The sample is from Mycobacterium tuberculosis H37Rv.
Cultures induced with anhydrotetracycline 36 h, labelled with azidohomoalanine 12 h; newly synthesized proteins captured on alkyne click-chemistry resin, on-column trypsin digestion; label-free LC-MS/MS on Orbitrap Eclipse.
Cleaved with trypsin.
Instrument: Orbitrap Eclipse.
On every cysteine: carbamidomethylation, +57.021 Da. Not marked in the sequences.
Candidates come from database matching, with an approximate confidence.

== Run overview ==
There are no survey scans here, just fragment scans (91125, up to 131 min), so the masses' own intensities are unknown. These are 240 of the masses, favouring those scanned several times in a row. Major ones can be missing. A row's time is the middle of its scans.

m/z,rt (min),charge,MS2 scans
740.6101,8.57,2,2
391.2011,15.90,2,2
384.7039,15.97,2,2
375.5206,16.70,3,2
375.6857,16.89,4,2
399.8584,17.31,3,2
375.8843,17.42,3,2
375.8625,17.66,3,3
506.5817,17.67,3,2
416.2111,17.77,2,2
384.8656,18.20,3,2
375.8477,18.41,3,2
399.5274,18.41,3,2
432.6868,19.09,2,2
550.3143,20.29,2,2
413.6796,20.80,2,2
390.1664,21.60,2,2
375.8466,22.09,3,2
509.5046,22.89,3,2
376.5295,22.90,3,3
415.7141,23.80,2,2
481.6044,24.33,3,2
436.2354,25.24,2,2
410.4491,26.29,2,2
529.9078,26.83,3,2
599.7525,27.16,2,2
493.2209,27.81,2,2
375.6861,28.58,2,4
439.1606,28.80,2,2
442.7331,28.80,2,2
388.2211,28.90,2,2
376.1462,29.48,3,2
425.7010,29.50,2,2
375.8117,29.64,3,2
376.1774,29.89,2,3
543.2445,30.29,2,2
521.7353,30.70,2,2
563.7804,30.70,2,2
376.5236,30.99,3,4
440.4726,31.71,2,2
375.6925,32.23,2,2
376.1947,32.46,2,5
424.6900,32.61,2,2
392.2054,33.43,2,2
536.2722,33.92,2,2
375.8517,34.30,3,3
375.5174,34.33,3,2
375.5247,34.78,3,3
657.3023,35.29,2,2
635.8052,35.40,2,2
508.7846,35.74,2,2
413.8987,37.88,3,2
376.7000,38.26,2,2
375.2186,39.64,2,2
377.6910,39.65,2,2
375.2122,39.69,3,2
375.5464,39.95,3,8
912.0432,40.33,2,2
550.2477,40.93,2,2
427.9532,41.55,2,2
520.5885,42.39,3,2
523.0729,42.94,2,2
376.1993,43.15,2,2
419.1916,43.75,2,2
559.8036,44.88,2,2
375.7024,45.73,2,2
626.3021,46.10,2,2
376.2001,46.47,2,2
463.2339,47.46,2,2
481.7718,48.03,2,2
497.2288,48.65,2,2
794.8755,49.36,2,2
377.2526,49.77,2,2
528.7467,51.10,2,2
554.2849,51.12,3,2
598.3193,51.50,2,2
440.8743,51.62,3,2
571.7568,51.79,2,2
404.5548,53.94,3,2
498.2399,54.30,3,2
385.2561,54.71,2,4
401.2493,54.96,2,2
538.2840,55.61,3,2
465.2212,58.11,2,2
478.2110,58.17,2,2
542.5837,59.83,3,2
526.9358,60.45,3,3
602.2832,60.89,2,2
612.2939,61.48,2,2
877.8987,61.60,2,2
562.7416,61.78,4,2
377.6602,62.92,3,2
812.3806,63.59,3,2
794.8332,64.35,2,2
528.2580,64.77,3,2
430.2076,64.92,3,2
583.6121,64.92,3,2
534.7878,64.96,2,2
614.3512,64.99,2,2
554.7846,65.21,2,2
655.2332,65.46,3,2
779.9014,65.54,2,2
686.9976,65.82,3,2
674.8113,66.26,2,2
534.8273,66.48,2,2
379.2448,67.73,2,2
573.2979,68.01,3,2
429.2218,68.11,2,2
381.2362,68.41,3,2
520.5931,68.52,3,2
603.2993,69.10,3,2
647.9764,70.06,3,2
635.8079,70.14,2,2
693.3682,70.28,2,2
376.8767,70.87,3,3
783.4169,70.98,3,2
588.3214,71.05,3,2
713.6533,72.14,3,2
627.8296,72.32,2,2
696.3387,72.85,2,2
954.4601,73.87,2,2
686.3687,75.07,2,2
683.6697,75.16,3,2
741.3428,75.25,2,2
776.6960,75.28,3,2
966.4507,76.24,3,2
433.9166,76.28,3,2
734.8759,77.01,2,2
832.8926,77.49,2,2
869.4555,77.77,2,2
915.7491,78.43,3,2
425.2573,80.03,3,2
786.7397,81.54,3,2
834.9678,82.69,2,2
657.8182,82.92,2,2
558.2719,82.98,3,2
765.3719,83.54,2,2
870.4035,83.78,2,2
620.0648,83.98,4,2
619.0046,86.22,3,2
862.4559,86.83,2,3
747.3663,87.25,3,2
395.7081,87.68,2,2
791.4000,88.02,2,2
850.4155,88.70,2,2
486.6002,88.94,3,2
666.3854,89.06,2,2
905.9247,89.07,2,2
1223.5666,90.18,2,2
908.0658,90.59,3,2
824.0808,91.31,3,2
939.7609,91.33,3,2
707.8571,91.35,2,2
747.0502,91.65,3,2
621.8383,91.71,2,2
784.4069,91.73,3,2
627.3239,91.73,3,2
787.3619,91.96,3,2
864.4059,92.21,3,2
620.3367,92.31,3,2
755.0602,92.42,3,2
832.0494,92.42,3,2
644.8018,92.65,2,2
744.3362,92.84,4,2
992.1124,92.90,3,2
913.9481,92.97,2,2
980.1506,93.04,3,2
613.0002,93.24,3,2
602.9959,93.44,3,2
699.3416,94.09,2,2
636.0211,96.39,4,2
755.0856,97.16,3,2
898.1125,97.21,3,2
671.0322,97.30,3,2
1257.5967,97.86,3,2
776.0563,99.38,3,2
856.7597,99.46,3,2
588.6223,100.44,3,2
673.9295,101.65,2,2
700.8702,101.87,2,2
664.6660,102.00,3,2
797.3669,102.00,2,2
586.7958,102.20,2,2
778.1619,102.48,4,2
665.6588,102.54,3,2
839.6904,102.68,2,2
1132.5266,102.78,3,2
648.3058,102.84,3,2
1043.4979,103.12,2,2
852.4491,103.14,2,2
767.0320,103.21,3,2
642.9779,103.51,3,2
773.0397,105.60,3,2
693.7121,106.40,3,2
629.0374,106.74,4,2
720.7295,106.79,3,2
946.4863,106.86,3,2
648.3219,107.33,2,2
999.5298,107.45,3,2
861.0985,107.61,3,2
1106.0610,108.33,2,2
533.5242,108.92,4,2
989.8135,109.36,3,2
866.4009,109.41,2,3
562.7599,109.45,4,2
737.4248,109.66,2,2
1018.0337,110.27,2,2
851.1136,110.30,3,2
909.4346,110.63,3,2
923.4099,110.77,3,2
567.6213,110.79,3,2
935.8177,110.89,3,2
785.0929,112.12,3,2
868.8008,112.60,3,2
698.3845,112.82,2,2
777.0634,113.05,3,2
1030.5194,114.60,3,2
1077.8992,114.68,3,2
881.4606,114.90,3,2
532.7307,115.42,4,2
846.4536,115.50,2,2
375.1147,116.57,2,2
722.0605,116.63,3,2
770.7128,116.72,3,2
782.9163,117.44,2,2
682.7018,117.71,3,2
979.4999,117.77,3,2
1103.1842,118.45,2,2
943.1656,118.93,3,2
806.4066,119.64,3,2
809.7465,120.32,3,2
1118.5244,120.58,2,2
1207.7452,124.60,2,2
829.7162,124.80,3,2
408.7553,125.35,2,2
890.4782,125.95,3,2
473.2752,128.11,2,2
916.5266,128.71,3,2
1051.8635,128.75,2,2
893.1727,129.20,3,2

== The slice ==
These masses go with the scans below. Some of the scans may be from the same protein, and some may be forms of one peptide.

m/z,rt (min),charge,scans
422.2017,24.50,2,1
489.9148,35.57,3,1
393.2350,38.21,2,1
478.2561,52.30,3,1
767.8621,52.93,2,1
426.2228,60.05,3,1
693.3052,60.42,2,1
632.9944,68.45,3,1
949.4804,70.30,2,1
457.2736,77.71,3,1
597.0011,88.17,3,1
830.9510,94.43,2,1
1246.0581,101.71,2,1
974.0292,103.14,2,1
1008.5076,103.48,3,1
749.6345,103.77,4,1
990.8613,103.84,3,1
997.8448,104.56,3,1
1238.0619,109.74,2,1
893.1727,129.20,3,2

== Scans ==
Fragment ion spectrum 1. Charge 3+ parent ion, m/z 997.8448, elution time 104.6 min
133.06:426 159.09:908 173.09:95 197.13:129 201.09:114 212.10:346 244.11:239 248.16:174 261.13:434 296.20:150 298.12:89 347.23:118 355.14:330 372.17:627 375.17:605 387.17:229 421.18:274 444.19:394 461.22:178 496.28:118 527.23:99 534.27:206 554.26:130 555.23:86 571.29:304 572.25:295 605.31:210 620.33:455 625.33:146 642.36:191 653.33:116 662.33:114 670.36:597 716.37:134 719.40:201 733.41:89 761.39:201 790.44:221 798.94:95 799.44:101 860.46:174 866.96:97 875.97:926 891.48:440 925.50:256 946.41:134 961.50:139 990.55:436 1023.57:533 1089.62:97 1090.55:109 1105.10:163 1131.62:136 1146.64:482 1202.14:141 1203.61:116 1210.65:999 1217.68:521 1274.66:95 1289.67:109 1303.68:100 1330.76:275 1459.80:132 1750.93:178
Best match: AEWGQPNYPVVPGHEIAGVVTAVGSEVTK
Posterior probability: 99%
From: NADP-dependent alcohol dehydrogenase C (adhC, P9WQC5)
Interpreted peaks: 159.09 [immonium W] | 173.09 [a2] | 197.13 [internal-PV] | 201.09 [b2] | 212.10 [internal-PN] | 244.11 [internal-WG] | 248.16 [y2] | 296.20 [internal-PVV] | 347.23 [y3] | 372.17 [internal-WGQ] | 375.17 [internal-PNY] | 387.17 [b3] | 421.18 [internal-PGHE] | 444.19 [b4] | 534.27 [internal-PGHEI] | 555.23 [b5-NH3] | 571.29 [internal-PNYPV] | 572.25 [b5] | 605.31 [internal-PGHEIA] | 620.33 [y6] | 670.36 [internal-PNYPVV] | 719.40 [y7] | 790.44 [y8] | 798.94 [y16^2+] | 799.44 [y16^2+ 13C] | 866.96 [y18-H2O^2+] | 875.97 [y18^2+] | 891.48 [y9] | 925.50 [y19^2+] | 946.41 [b8] | 990.55 [y10] | 1023.57 [y21^2+] | 1089.62 [y11] | 1105.10 [y22^2+] | 1146.64 [y12] | 1202.14 [y24-NH3^2+] | 1210.65 [y24^2+] | 1217.68 [y13] | 1274.66 [y25^2+] | 1330.76 [y14] | 1459.80 [y15] | 1750.93 [y18]

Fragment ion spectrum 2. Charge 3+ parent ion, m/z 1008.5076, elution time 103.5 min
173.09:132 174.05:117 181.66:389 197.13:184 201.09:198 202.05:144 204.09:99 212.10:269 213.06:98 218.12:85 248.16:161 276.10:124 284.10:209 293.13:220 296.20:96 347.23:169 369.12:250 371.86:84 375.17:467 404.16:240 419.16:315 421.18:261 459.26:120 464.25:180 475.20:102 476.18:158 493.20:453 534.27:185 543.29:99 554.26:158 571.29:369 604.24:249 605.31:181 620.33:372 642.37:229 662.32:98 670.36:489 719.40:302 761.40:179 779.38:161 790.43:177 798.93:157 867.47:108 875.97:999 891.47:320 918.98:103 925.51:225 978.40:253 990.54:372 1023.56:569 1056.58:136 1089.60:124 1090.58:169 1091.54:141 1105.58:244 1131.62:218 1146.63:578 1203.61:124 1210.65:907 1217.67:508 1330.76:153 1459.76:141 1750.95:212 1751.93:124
Compared with scan 1, this peptide measures about 31.99 Da heavier. Recurring here: that scan's y13, y14, y16^2+, y18, y18^2+, y19^2+, y21^2+ and y24^2+. Moved by the same mass: scan 1's b3 to 419.16, b4 to 476.18, b5 to 604.24, b8 to 978.40.
Best match: AEW[Dioxidation]GQPNYPVVPGHEIAGVVTAVGSEVTK
Posterior probability: 90%
From: NADP-dependent alcohol dehydrogenase C (adhC, P9WQC5)
Interpreted peaks: 173.09 [a2] | 197.13 [internal-PV] | 201.09 [b2] | 212.10 [internal-PN] | 248.16 [y2] | 276.10 [internal-W[Dioxidation]G] | 296.20 [internal-PVV] | 347.23 [y3] | 375.17 [internal-PNY] | 404.16 [internal-W[Dioxidation]GQ] | 419.16 [b3] | 421.18 [internal-PGHE] | 459.26 [internal-YPVV] | 476.18 [b4] | 534.27 [internal-PGHEI] | 571.29 [internal-PNYPV] | 604.24 [b5] | 620.33 [y6] | 670.36 [internal-PNYPVV] | 719.40 [y7] | 790.43 [y8] | 798.93 [y16^2+] | 867.47 [y18-NH3^2+] | 875.97 [y18^2+] | 891.47 [y9] | 925.51 [y19^2+] | 978.40 [b8] | 990.54 [y10] | 1023.56 [y21^2+] | 1089.60 [y11] | 1146.63 [y12] | 1210.65 [y24^2+] | 1217.67 [y13] | 1330.76 [y14] | 1750.95 [y18]

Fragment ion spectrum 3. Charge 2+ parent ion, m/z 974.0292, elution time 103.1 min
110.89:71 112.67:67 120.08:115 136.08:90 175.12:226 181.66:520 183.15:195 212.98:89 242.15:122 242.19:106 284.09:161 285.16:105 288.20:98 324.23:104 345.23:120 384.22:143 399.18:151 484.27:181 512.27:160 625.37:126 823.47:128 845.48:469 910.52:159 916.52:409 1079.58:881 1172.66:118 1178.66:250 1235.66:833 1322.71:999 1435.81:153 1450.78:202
Best match: SVDPLLSGVYAGSAATIGLR
Posterior probability: 99%
From: Coproporphyrinogen III oxidase (cgoX, P9WMP1)
Interpreted peaks: 136.08 [immonium Y] | 175.12 [y1] | 288.20 [y2] | 324.23 [internal-PLL] | 345.23 [y3] | 399.18 [b4] | 512.27 [b5] | 625.37 [b6] | 823.47 [y17^2+] | 845.48 [y9] | 916.52 [y10] | 1079.58 [y11] | 1178.66 [y12] | 1235.66 [y13] | 1322.71 [y14] | 1435.81 [y15]

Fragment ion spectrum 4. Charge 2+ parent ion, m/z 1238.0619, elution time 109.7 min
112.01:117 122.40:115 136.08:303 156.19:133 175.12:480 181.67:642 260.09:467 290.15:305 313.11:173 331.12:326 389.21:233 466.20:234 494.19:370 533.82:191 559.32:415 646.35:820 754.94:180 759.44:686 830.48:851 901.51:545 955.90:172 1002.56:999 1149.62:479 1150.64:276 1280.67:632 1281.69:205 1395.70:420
Best match: SDGAYADASNQDMFTAALSGLVDR
Posterior probability: 99%
From: Probable acetyl-CoA acyltransferase FadA2 (3-ketoacyl-CoA thiolase) (Beta-ketothiolase) (fadA2, O86361)
Interpreted peaks: 136.08 [immonium Y] | 175.12 [y1] | 260.09 [b3] | 290.15 [y2] | 313.11 [b4-H2O] | 331.12 [b4] | 389.21 [y3] | 466.20 [a5] | 494.19 [b5] | 559.32 [y5] | 646.35 [y6] | 759.44 [y7] | 830.48 [y8] | 901.51 [y9] | 1002.56 [y10] | 1149.62 [y11] | 1280.67 [y12] | 1395.70 [y13]

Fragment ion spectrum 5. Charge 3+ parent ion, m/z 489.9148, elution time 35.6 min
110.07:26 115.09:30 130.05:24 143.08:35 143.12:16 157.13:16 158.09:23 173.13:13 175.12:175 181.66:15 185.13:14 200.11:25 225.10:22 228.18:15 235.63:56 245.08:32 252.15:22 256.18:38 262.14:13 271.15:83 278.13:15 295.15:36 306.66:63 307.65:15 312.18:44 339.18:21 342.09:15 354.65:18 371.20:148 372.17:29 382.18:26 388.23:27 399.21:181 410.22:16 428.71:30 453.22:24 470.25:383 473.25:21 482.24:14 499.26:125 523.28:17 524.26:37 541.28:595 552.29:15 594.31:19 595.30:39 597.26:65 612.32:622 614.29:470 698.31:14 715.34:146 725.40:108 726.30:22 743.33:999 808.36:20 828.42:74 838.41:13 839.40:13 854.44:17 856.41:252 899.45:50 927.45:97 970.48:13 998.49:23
Best match: RVDQDELAAASHR
Posterior probability: 99%
From: Probable acetyl-CoA acyltransferase FadA2 (3-ketoacyl-CoA thiolase) (Beta-ketothiolase) (fadA2, O86361)
Interpreted peaks: 110.07 [immonium H] | 115.09 [internal-AA-CO] | 143.08 [internal-AA] | 157.13 [internal-LA-CO] | 158.09 [y1-NH3] | 175.12 [y1] | 185.13 [internal-LA] | 200.11 [y3^2+] | 225.10 [internal-SH] | 228.18 [a2] | 235.63 [y4^2+] | 245.08 [internal-DE] | 256.18 [b2] | 262.14 [y5-H2O^2+] | 271.15 [y5^2+] | 295.15 [y2-NH3] | 306.66 [y6^2+] | 307.65 [b5^2+] | 312.18 [y2] | 371.20 [b3] | 372.17 [b6^2+] | 382.18 [y3-NH3] | 399.21 [y3] | 428.71 [b7^2+] | 453.22 [y4-NH3] | 470.25 [y4] | 482.24 [b4-NH3] | 499.26 [b4] | 523.28 [y5-H2O] | 524.26 [y5-NH3] | 541.28 [y5] | 594.31 [y6-H2O] | 595.30 [y6-NH3] | 597.26 [b5-NH3] | 612.32 [y6] | 614.29 [b5] | 715.34 [a6] | 725.40 [y7] | 726.30 [b6-NH3] | 743.33 [b6] | 828.42 [a7] | 838.41 [b7-H2O] | 854.44 [y8] | 856.41 [b7] | 899.45 [a8] | 927.45 [b8] | 998.49 [b9]

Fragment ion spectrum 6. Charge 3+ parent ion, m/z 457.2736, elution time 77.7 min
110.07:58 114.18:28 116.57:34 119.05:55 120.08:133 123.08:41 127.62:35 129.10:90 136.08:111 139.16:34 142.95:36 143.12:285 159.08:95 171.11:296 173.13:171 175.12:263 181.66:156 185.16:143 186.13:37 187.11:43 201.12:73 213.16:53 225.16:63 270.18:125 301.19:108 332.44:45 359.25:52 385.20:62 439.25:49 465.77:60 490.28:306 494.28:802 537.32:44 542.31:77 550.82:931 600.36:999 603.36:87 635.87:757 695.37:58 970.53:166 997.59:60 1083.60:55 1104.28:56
Best match: VAVLGGNRIPFAR
Posterior probability: 99%
From: Probable acetyl-CoA acyltransferase FadA2 (3-ketoacyl-CoA thiolase) (Beta-ketothiolase) (fadA2, O86361)
Interpreted peaks: 120.08 [immonium F] | 143.12 [a2] | 171.11 [b2] | 175.12 [y1] | 185.16 [internal-VL-CO] | 213.16 [internal-VL] | 270.18 [b3] | 385.20 [internal-GGNR] | 465.77 [y8^2+] | 490.28 [y4] | 494.28 [y9^2+] | 542.31 [y10-NH3^2+] | 550.82 [y10^2+] | 600.36 [y11^2+] | 603.36 [y5] | 635.87 [y12^2+] | 970.53 [y9-NH3] | 1083.60 [y10-NH3]

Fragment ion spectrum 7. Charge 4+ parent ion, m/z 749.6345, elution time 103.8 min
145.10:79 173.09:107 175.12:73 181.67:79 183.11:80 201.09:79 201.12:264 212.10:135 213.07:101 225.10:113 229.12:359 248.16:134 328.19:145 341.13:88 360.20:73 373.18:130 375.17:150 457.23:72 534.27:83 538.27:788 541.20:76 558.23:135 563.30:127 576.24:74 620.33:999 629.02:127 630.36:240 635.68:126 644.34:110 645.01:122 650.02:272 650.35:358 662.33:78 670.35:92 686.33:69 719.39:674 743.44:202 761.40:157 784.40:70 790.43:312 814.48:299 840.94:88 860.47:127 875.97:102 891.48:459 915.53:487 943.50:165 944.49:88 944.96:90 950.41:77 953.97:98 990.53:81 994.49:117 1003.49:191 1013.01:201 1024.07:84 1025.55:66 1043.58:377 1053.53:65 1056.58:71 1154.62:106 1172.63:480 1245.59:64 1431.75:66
Best match: AEW[Trp->Kynurenin]GQPNYPVVPGHEIAGVVTAVGSEVTK
Posterior probability: 40%
From: NADP-dependent alcohol dehydrogenase C (adhC, P9WQC5), if the peptide is right
Interpreted peaks: 173.09 [a2] | 201.09 [b2] | 248.16 [y2] | 360.20 [y7^2+] | 375.17 [internal-PNY] | 534.27 [internal-PGHEI] | 558.23 [b5-H2O] | 563.30 [y5] | 576.24 [b5] | 620.33 [y6] | 670.35 [internal-PNYPVV] | 719.39 [y7] | 790.43 [y8] | 875.97 [y18^2+] | 891.48 [y9] | 944.96 [b18-H2O^2+] | 950.41 [b8] | 953.97 [b18^2+] | 990.53 [y10] | 994.49 [b19-H2O^2+] | 1003.49 [b19^2+] | 1245.59 [b11]

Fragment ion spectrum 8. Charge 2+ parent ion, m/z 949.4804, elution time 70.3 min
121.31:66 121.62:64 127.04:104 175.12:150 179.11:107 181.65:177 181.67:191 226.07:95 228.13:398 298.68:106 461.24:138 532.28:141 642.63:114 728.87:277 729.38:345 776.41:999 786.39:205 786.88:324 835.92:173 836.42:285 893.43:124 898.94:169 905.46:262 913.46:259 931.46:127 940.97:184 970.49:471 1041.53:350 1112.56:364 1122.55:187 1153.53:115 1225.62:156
Best match: LNVN[Deamidated]GSSLAAGHPFAATGGR
Posterior probability: 95%
From: Probable acetyl-CoA acyltransferase FadA2 (3-ketoacyl-CoA thiolase) (Beta-ketothiolase) (fadA2, O86361)
Interpreted peaks: 175.12 [y1] | 228.13 [b2] | 461.24 [y5] | 532.28 [y6] | 728.87 [y16^2+] | 729.38 [y16^2+ 13C] | 776.41 [y8] | 786.39 [b8] | 835.92 [y18^2+] | 836.42 [y18^2+ 13C] | 913.46 [y9] | 940.97 [precursor-NH3^2+] | 970.49 [y10] | 1041.53 [y11] | 1112.56 [y12] | 1122.55 [b12]

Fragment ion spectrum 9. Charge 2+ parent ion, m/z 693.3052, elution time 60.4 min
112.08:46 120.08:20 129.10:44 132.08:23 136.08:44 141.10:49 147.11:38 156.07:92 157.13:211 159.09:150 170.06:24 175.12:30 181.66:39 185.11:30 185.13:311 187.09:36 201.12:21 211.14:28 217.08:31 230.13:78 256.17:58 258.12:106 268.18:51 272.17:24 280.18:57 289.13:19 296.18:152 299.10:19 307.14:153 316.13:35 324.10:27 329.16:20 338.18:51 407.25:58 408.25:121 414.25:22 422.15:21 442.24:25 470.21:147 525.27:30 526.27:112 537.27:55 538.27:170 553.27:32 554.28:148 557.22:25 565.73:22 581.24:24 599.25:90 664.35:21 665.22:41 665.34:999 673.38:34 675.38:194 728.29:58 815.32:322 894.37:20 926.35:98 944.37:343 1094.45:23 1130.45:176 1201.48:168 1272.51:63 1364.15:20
Best match: LAAWESEEYCK
Posterior probability: 99%
From: Probable acetyl-CoA acyltransferase FadA2 (3-ketoacyl-CoA thiolase) (Beta-ketothiolase) (fadA2, O86361)
Interpreted peaks: 129.10 [y1-H2O] | 136.08 [immonium Y] | 147.11 [y1] | 157.13 [a2] | 159.09 [immonium W] | 185.13 [b2] | 217.08 [internal-ES] | 230.13 [internal-AW-CO] | 256.17 [b3] | 258.12 [internal-AW] | 289.13 [y2-H2O] | 307.14 [y2] | 316.13 [internal-WE] | 324.10 [internal-YC] | 329.16 [internal-AAW] | 414.25 [a4] | 422.15 [internal-EEY] | 442.24 [b4] | 470.21 [y3] | 553.27 [b5-H2O] | 565.73 [y8^2+] | 581.24 [y4-H2O] | 599.25 [y4] | 728.29 [y5] | 815.32 [y6] | 926.35 [y7-H2O] | 944.37 [y7] | 1130.45 [y8] | 1201.48 [y9] | 1272.51 [y10]

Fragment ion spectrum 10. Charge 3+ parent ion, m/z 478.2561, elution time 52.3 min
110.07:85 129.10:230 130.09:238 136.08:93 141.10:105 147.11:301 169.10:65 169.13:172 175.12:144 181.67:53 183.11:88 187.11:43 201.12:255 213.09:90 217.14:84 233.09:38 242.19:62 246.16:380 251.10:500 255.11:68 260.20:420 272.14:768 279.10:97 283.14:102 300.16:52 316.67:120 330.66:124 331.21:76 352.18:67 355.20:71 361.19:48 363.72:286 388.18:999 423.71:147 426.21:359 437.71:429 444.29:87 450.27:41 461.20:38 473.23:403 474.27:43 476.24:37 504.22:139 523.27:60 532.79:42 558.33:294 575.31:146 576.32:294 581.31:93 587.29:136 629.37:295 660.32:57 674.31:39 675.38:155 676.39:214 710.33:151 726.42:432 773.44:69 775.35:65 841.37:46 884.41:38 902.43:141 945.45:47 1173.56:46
Best match: RDPGPHDVAIDIK
Posterior probability: 99%
From: NADP-dependent alcohol dehydrogenase C (adhC, P9WQC5)
Interpreted peaks: 110.07 [immonium H] | 129.10 [y1-H2O] | 130.09 [y1-NH3] | 147.11 [y1] | 213.09 [internal-DP] | 242.19 [y2-H2O] | 255.11 [b2-NH3] | 260.20 [y2] | 272.14 [b2] | 300.16 [internal-AID] | 330.66 [b6^2+] | 388.18 [b7^2+] | 426.21 [b4] | 437.71 [b8^2+] | 473.23 [b9^2+] | 504.22 [internal-PGPHD] | 523.27 [b5] | 532.79 [y10^2+] | 581.31 [y11^2+] | 587.29 [b11^2+] | 660.32 [b6] | 773.44 [y7] | 775.35 [b7] | 945.45 [b9] | 1173.56 [b11]
Likely interfering peptide: EVPANLVGR/2 at m/z 477.77, with 175.12 [y1] | 331.21 [y3] | 444.29 [y4] | 558.33 [y5] | 629.37 [y6] | 726.42 [y7]

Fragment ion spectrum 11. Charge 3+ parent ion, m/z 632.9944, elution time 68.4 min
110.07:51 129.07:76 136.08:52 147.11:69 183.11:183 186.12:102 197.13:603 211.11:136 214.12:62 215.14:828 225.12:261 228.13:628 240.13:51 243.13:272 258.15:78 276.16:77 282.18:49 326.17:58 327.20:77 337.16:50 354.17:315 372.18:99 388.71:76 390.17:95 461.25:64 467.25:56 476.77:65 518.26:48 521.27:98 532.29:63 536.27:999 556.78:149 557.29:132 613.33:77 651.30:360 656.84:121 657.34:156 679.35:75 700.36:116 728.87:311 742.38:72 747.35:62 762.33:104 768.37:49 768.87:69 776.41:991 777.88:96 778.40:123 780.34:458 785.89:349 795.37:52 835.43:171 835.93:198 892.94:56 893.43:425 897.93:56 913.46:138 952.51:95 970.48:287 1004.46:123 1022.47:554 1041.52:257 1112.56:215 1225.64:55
Against scan 8, the neutral mass is about 0.98 Da lighter. Recurring here: that scan's y5, y6, y8, y9, y10, y11, y12 and y16^2+. Moved by the same mass, divided by the ion's charge: that scan's y18^2+ to 835.43.
Best match: LNVNGSSLAAGHPFAATGGR
Posterior probability: 99%
From: Probable acetyl-CoA acyltransferase FadA2 (3-ketoacyl-CoA thiolase) (Beta-ketothiolase) (fadA2, O86361)
Interpreted peaks: 110.07 [immonium H] | 211.11 [b2-NH3] | 228.13 [b2] | 327.20 [b3] | 337.16 [internal-AAGH] | 388.71 [y8^2+] | 461.25 [y5] | 521.27 [y11^2+] | 532.29 [y6] | 556.78 [y12^2+] | 613.33 [y13^2+] | 656.84 [y14^2+] | 657.34 [y14^2+ 13C] | 679.35 [y7] | 700.36 [y15^2+] | 728.87 [y16^2+] | 776.41 [y8] | 785.89 [y17^2+] | 835.43 [y18^2+] | 835.93 [y18^2+ 13C] | 913.46 [y9] | 970.48 [y10] | 1041.52 [y11] | 1112.56 [y12] | 1225.64 [y13]
Likely interfering peptide: EIELEDPYEK/2 at m/z 632.80, with 147.11 [y1] | 243.13 [b2] | 276.16 [y2] | 372.18 [b3] | 536.27 [y4] | 651.30 [y5] | 780.34 [y6] | 893.43 [y7] | 1022.47 [y8]

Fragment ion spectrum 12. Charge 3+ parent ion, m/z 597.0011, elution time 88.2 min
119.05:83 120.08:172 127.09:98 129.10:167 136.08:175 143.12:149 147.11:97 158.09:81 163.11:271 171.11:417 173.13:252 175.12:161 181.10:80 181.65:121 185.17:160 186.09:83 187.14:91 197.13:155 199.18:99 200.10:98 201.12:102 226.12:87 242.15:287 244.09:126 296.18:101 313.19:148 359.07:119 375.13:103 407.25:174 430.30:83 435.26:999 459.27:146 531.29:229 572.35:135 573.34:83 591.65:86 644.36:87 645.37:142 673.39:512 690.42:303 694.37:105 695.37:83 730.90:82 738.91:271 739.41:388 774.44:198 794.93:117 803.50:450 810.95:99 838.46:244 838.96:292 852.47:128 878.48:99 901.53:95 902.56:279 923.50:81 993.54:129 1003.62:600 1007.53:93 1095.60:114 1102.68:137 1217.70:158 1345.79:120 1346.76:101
Best match: LGAAMGADVTVLSQSLKK
Posterior probability: 99%
From: NADP-dependent alcohol dehydrogenase C (adhC, P9WQC5)
Interpreted peaks: 129.10 [y1-H2O] | 143.12 [a2] | 147.11 [y1] | 171.11 [b2] | 200.10 [internal-GAA] | 242.15 [b3] | 244.09 [internal-GAD] | 313.19 [b4] | 375.13 [internal-MGAD] | 673.39 [y13^2+] | 690.42 [y6] | 738.91 [y14^2+] | 739.41 [y14^2+ 13C] | 774.44 [y15^2+] | 803.50 [y7] | 838.46 [y17^2+] | 838.96 [y17^2+ 13C] | 902.56 [y8] | 1003.62 [y9] | 1102.68 [y10] | 1217.70 [y11] | 1345.79 [y13]

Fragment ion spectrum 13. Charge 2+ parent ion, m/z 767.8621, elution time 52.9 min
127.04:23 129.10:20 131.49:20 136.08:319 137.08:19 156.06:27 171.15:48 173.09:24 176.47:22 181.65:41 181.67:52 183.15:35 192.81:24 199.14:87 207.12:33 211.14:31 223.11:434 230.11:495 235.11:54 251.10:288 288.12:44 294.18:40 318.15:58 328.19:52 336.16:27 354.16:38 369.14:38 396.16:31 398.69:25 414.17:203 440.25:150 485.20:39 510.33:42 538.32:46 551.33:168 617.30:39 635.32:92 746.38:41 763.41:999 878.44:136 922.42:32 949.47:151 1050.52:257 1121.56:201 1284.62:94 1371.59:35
Best match: SYYATADPDTFRK
Posterior probability: 99%
From: NADP-dependent alcohol dehydrogenase C (adhC, P9WQC5)
Interpreted peaks: 129.10 [y1-H2O] | 136.08 [immonium Y] | 137.08 [immonium Y 13C] | 173.09 [internal-AT] | 223.11 [a2] | 235.11 [internal-YA] | 251.10 [b2] | 288.12 [internal-TAD] | 396.16 [b3-H2O] | 414.17 [b3] | 485.20 [b4] | 551.33 [y4] | 746.38 [y6-NH3] | 763.41 [y6] | 878.44 [y7] | 949.47 [y8] | 1050.52 [y9] | 1121.56 [y10] | 1284.62 [y11] | 1371.59 [b12-NH3]

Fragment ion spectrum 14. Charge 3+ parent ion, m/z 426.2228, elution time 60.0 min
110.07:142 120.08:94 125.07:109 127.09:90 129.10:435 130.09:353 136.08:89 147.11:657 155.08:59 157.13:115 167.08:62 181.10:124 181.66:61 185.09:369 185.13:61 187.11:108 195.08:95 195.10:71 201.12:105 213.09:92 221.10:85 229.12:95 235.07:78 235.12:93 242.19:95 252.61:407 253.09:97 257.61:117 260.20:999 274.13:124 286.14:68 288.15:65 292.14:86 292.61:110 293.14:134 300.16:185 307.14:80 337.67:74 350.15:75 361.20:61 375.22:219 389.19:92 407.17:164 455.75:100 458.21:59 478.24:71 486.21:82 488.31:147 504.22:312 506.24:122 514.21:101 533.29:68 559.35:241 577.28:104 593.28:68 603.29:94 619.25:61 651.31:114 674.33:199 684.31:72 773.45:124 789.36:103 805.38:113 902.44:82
Compared with scan 10, the neutral mass is about 156.10 Da lighter. Shared peaks include that scan's y1, y2 and y7. Moved by the same mass, divided by the ion's charge: scan 10's b6 to 504.22 (b5 here), b6^2+ to 252.61 (b5^2+ here), b7 to 619.25 (b6 here), b9 to 789.36 (b8 here).
Best match: DPGPHDVAIDIK
Posterior probability: 99%
From: NADP-dependent alcohol dehydrogenase C (adhC, P9WQC5)
Interpreted peaks: 110.07 [immonium H] | 127.09 [internal-PG-CO] | 129.10 [y1-H2O] | 130.09 [y1-NH3] | 147.11 [y1] | 155.08 [internal-PG] | 157.13 [internal-AI-CO] | 185.09 [a2] | 185.13 [internal-AI] | 195.08 [b2-H2O] | 201.12 [internal-ID-CO] | 213.09 [b2] | 229.12 [internal-ID] | 235.12 [internal-PH] | 242.19 [y2-H2O] | 252.61 [b5^2+] | 253.09 [internal-HD] | 260.20 [y2] | 286.14 [internal-DVA] | 292.14 [internal-GPH] | 300.16 [internal-AID] | 350.15 [internal-PHD] | 375.22 [y3] | 389.19 [internal-PGPH] | 407.17 [internal-GPHD] | 455.75 [y8^2+] | 486.21 [b5-H2O] | 488.31 [y4] | 504.22 [b5] | 559.35 [y5] | 603.29 [internal-PGPHDV] | 619.25 [b6] | 773.45 [y7] | 789.36 [b8] | 902.44 [b9]

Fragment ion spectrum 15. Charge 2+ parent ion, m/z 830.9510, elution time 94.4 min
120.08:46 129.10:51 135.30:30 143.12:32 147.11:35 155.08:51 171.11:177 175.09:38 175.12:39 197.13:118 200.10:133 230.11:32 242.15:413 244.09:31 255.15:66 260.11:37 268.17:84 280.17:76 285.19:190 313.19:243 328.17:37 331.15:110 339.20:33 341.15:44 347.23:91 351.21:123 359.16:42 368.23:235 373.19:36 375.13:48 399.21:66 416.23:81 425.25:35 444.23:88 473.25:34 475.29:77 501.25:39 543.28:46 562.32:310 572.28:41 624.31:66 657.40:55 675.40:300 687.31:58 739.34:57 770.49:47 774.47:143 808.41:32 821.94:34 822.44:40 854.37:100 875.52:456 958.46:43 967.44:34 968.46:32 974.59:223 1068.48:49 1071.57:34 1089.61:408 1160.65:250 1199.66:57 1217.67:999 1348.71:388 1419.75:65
Compared with scan 12, the neutral mass is about 128.09 Da lighter. Shared peaks include scan 12's b2, b3, b4 and y1. Shifted by that mass: that scan's y6 to 562.32 (y5 here), y7 to 675.40 (y6 here), y8 to 774.47 (y7 here), y9 to 875.52 (y8 here), y10 to 974.59 (y9 here).
Best match: LGAAMGADVTVLSQSLK
Posterior probability: 99%
From: NADP-dependent alcohol dehydrogenase C (adhC, P9WQC5)
Interpreted peaks: 129.10 [y1-H2O] | 143.12 [a2] | 147.11 [y1] | 171.11 [b2] | 200.10 [internal-GAA] | 242.15 [b3] | 244.09 [internal-GAD] | 260.11 [internal-AMG] | 285.19 [a4] | 313.19 [b4] | 331.15 [internal-GAAM] | 347.23 [y3] | 375.13 [internal-MGAD] | 416.23 [a5] | 444.23 [b5] | 473.25 [a6] | 475.29 [y4] | 501.25 [b6] | 562.32 [y5] | 572.28 [b7] | 657.40 [y6-H2O] | 675.40 [y6] | 687.31 [b8] | 774.47 [y7] | 821.94 [precursor-H2O^2+] | 822.44 [precursor-NH3^2+] | 875.52 [y8] | 974.59 [y9] | 1089.61 [y10] | 1160.65 [y11] | 1199.66 [y12-H2O] | 1217.67 [y12] | 1348.71 [y13] | 1419.75 [y14]

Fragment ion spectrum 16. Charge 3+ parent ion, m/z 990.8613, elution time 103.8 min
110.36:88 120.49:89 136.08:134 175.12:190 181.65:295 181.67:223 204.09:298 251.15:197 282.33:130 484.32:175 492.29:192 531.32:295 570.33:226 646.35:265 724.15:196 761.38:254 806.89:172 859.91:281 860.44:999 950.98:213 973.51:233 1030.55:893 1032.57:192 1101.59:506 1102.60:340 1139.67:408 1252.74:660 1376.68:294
Best match: LHPLPPQTVVGIPSSAGSMAGLVDDATLAR
Posterior probability: 90%
From: Coproporphyrinogen III oxidase (cgoX, P9WMP1)
Interpreted peaks: 175.12 [y1] | 251.15 [b2] | 492.29 [b9^2+] | 531.32 [y5] | 570.33 [b11^2+] | 646.35 [y6] | 761.38 [y7] | 859.91 [y18^2+] | 860.44 [y8] | 1030.55 [y10] | 1101.59 [y11] | 1139.67 [b11] | 1252.74 [b12] | 1376.68 [y14]

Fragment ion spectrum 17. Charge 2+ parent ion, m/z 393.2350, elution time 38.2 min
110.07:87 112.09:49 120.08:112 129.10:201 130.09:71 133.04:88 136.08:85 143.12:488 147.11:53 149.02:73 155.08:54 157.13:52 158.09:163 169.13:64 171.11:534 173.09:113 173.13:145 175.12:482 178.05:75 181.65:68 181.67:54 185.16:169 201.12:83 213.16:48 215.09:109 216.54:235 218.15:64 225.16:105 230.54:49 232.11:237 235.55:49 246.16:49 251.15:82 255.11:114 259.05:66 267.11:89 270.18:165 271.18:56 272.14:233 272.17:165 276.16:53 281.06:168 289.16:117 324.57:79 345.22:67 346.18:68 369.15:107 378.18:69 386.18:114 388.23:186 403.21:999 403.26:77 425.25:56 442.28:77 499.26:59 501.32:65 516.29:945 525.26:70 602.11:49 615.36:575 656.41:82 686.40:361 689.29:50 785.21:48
Against scan 6, the neutral mass is about 584.34 Da lighter. The peaks in common include scan 6's b2, b3 and y1.
Best match: VAVLGGNR
Posterior probability: 99%
From: Probable acetyl-CoA acyltransferase FadA2 (3-ketoacyl-CoA thiolase) (Beta-ketothiolase) (fadA2, O86361)
Interpreted peaks: 112.09 [immonium R-NH3] | 143.12 [a2] | 158.09 [y1-NH3] | 171.11 [b2] | 175.12 [y1] | 185.16 [internal-VL-CO] | 213.16 [internal-VL] | 270.18 [b3] | 272.14 [y2-NH3] | 289.16 [y2] | 346.18 [y3] | 386.18 [y4-NH3] | 403.21 [y4] | 499.26 [y5-NH3] | 516.29 [y5] | 615.36 [y6] | 686.40 [y7]

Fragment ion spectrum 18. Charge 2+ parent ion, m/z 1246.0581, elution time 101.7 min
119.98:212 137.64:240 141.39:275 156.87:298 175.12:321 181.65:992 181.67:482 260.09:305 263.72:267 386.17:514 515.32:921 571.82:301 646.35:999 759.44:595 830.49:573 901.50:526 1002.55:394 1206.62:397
Relative to scan 4, the neutral mass is about 15.99 Da heavier. Shared peaks include that scan's b3, y1, y6, y7, y8, y9 and y10.
Best match: SDGAYADASNQDM[Oxidation]FTAALSGLVDR
Posterior probability: 90%
From: Probable acetyl-CoA acyltransferase FadA2 (3-ketoacyl-CoA thiolase) (Beta-ketothiolase) (fadA2, O86361)
Interpreted peaks: 175.12 [y1] | 260.09 [b3] | 646.35 [y6] | 759.44 [y7] | 830.49 [y8] | 901.50 [y9] | 1002.55 [y10]

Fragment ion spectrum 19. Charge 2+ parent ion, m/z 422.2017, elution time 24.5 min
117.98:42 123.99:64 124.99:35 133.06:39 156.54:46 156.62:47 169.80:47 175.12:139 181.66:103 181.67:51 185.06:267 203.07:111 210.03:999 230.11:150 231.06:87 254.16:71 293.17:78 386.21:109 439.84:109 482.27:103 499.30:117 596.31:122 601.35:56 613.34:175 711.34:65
Best match: DDNLRPN
Posterior probability: 99%
From: Probable acetyl-CoA acyltransferase FadA2 (3-ketoacyl-CoA thiolase) (Beta-ketothiolase) (fadA2, O86361)
Interpreted peaks: 133.06 [y1] | 203.07 [a2] | 230.11 [y2] | 231.06 [b2] | 386.21 [y3] | 482.27 [y4-NH3] | 499.30 [y4] | 596.31 [y5-NH3] | 613.34 [y5] | 711.34 [b6]

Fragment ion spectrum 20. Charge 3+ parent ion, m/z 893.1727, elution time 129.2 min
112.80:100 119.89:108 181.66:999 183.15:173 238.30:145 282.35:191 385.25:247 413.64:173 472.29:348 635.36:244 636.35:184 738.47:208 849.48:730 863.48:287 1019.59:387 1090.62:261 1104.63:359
Best match: IPDVLPLDVAAPLLCAGITLYSPLR
Posterior probability: 90%
From: NADP-dependent alcohol dehydrogenase C (adhC, P9WQC5)
Interpreted peaks: 183.15 [a2] | 385.25 [y3] | 472.29 [y4] | 635.36 [y5] | 849.48 [y7] | 863.48 [b8] | 1019.59 [y9] | 1090.62 [y10] | 1104.63 [b11]

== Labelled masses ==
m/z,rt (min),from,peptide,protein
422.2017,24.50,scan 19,DDNLRPN,fadA2
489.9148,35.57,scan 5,RVDQDELAAASHR,fadA2
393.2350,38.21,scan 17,VAVLGGNR,fadA2
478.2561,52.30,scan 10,RDPGPHDVAIDIK,adhC
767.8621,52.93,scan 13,SYYATADPDTFRK,adhC
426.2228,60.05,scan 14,DPGPHDVAIDIK,adhC
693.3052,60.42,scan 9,LAAWESEEYCK,fadA2
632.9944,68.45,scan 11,LNVNGSSLAAGHPFAATGGR,fadA2
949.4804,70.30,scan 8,LNVN[Deamidated]GSSLAAGHPFAATGGR,fadA2
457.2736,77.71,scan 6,VAVLGGNRIPFAR,fadA2
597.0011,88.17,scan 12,LGAAMGADVTVLSQSLKK,adhC
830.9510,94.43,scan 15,LGAAMGADVTVLSQSLK,adhC
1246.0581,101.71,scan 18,SDGAYADASNQDM[Oxidation]FTAALSGLVDR,fadA2
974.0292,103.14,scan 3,SVDPLLSGVYAGSAATIGLR,cgoX
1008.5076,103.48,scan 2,AEW[Dioxidation]GQPNYPVVPGHEIAGVVTAVGSEVTK,adhC
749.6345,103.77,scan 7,AEW[Trp->Kynurenin]GQPNYPVVPGHEIAGVVTAVGSEVTK (only a guess),"adhC, if the peptide is right"
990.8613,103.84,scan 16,LHPLPPQTVVGIPSSAGSMAGLVDDATLAR,cgoX
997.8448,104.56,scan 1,AEWGQPNYPVVPGHEIAGVVTAVGSEVTK,adhC
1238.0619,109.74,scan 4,SDGAYADASNQDMFTAALSGLVDR,fadA2
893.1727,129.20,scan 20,IPDVLPLDVAAPLLCAGITLYSPLR,adhC

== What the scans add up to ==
- Scans 1, 2, 10, 12, 13, 14, 15 and 20: 7 peptides of NADP-dependent alcohol dehydrogenase C (adhC, P9WQC5). These scans cover residues 24-36, 50-78, 144-168, 193-210 and 221-233 of its 346 residues. Scan 7 may belong here too.
- Scans 3 and 16: 2 peptides of Coproporphyrinogen III oxidase (cgoX, P9WMP1). These scans cover residues 98-127 and 162-181 of its 452 residues.
- Scans 4, 5, 6, 8, 9, 11, 17, 18 and 19: 7 peptides of Probable acetyl-CoA acyltransferase FadA2 (3-ketoacyl-CoA thiolase) (Beta-ketothiolase) (fadA2, O86361). These scans cover residues 15-51, 198-210, 234-240, 352-362 and 379-398 of its 440 residues.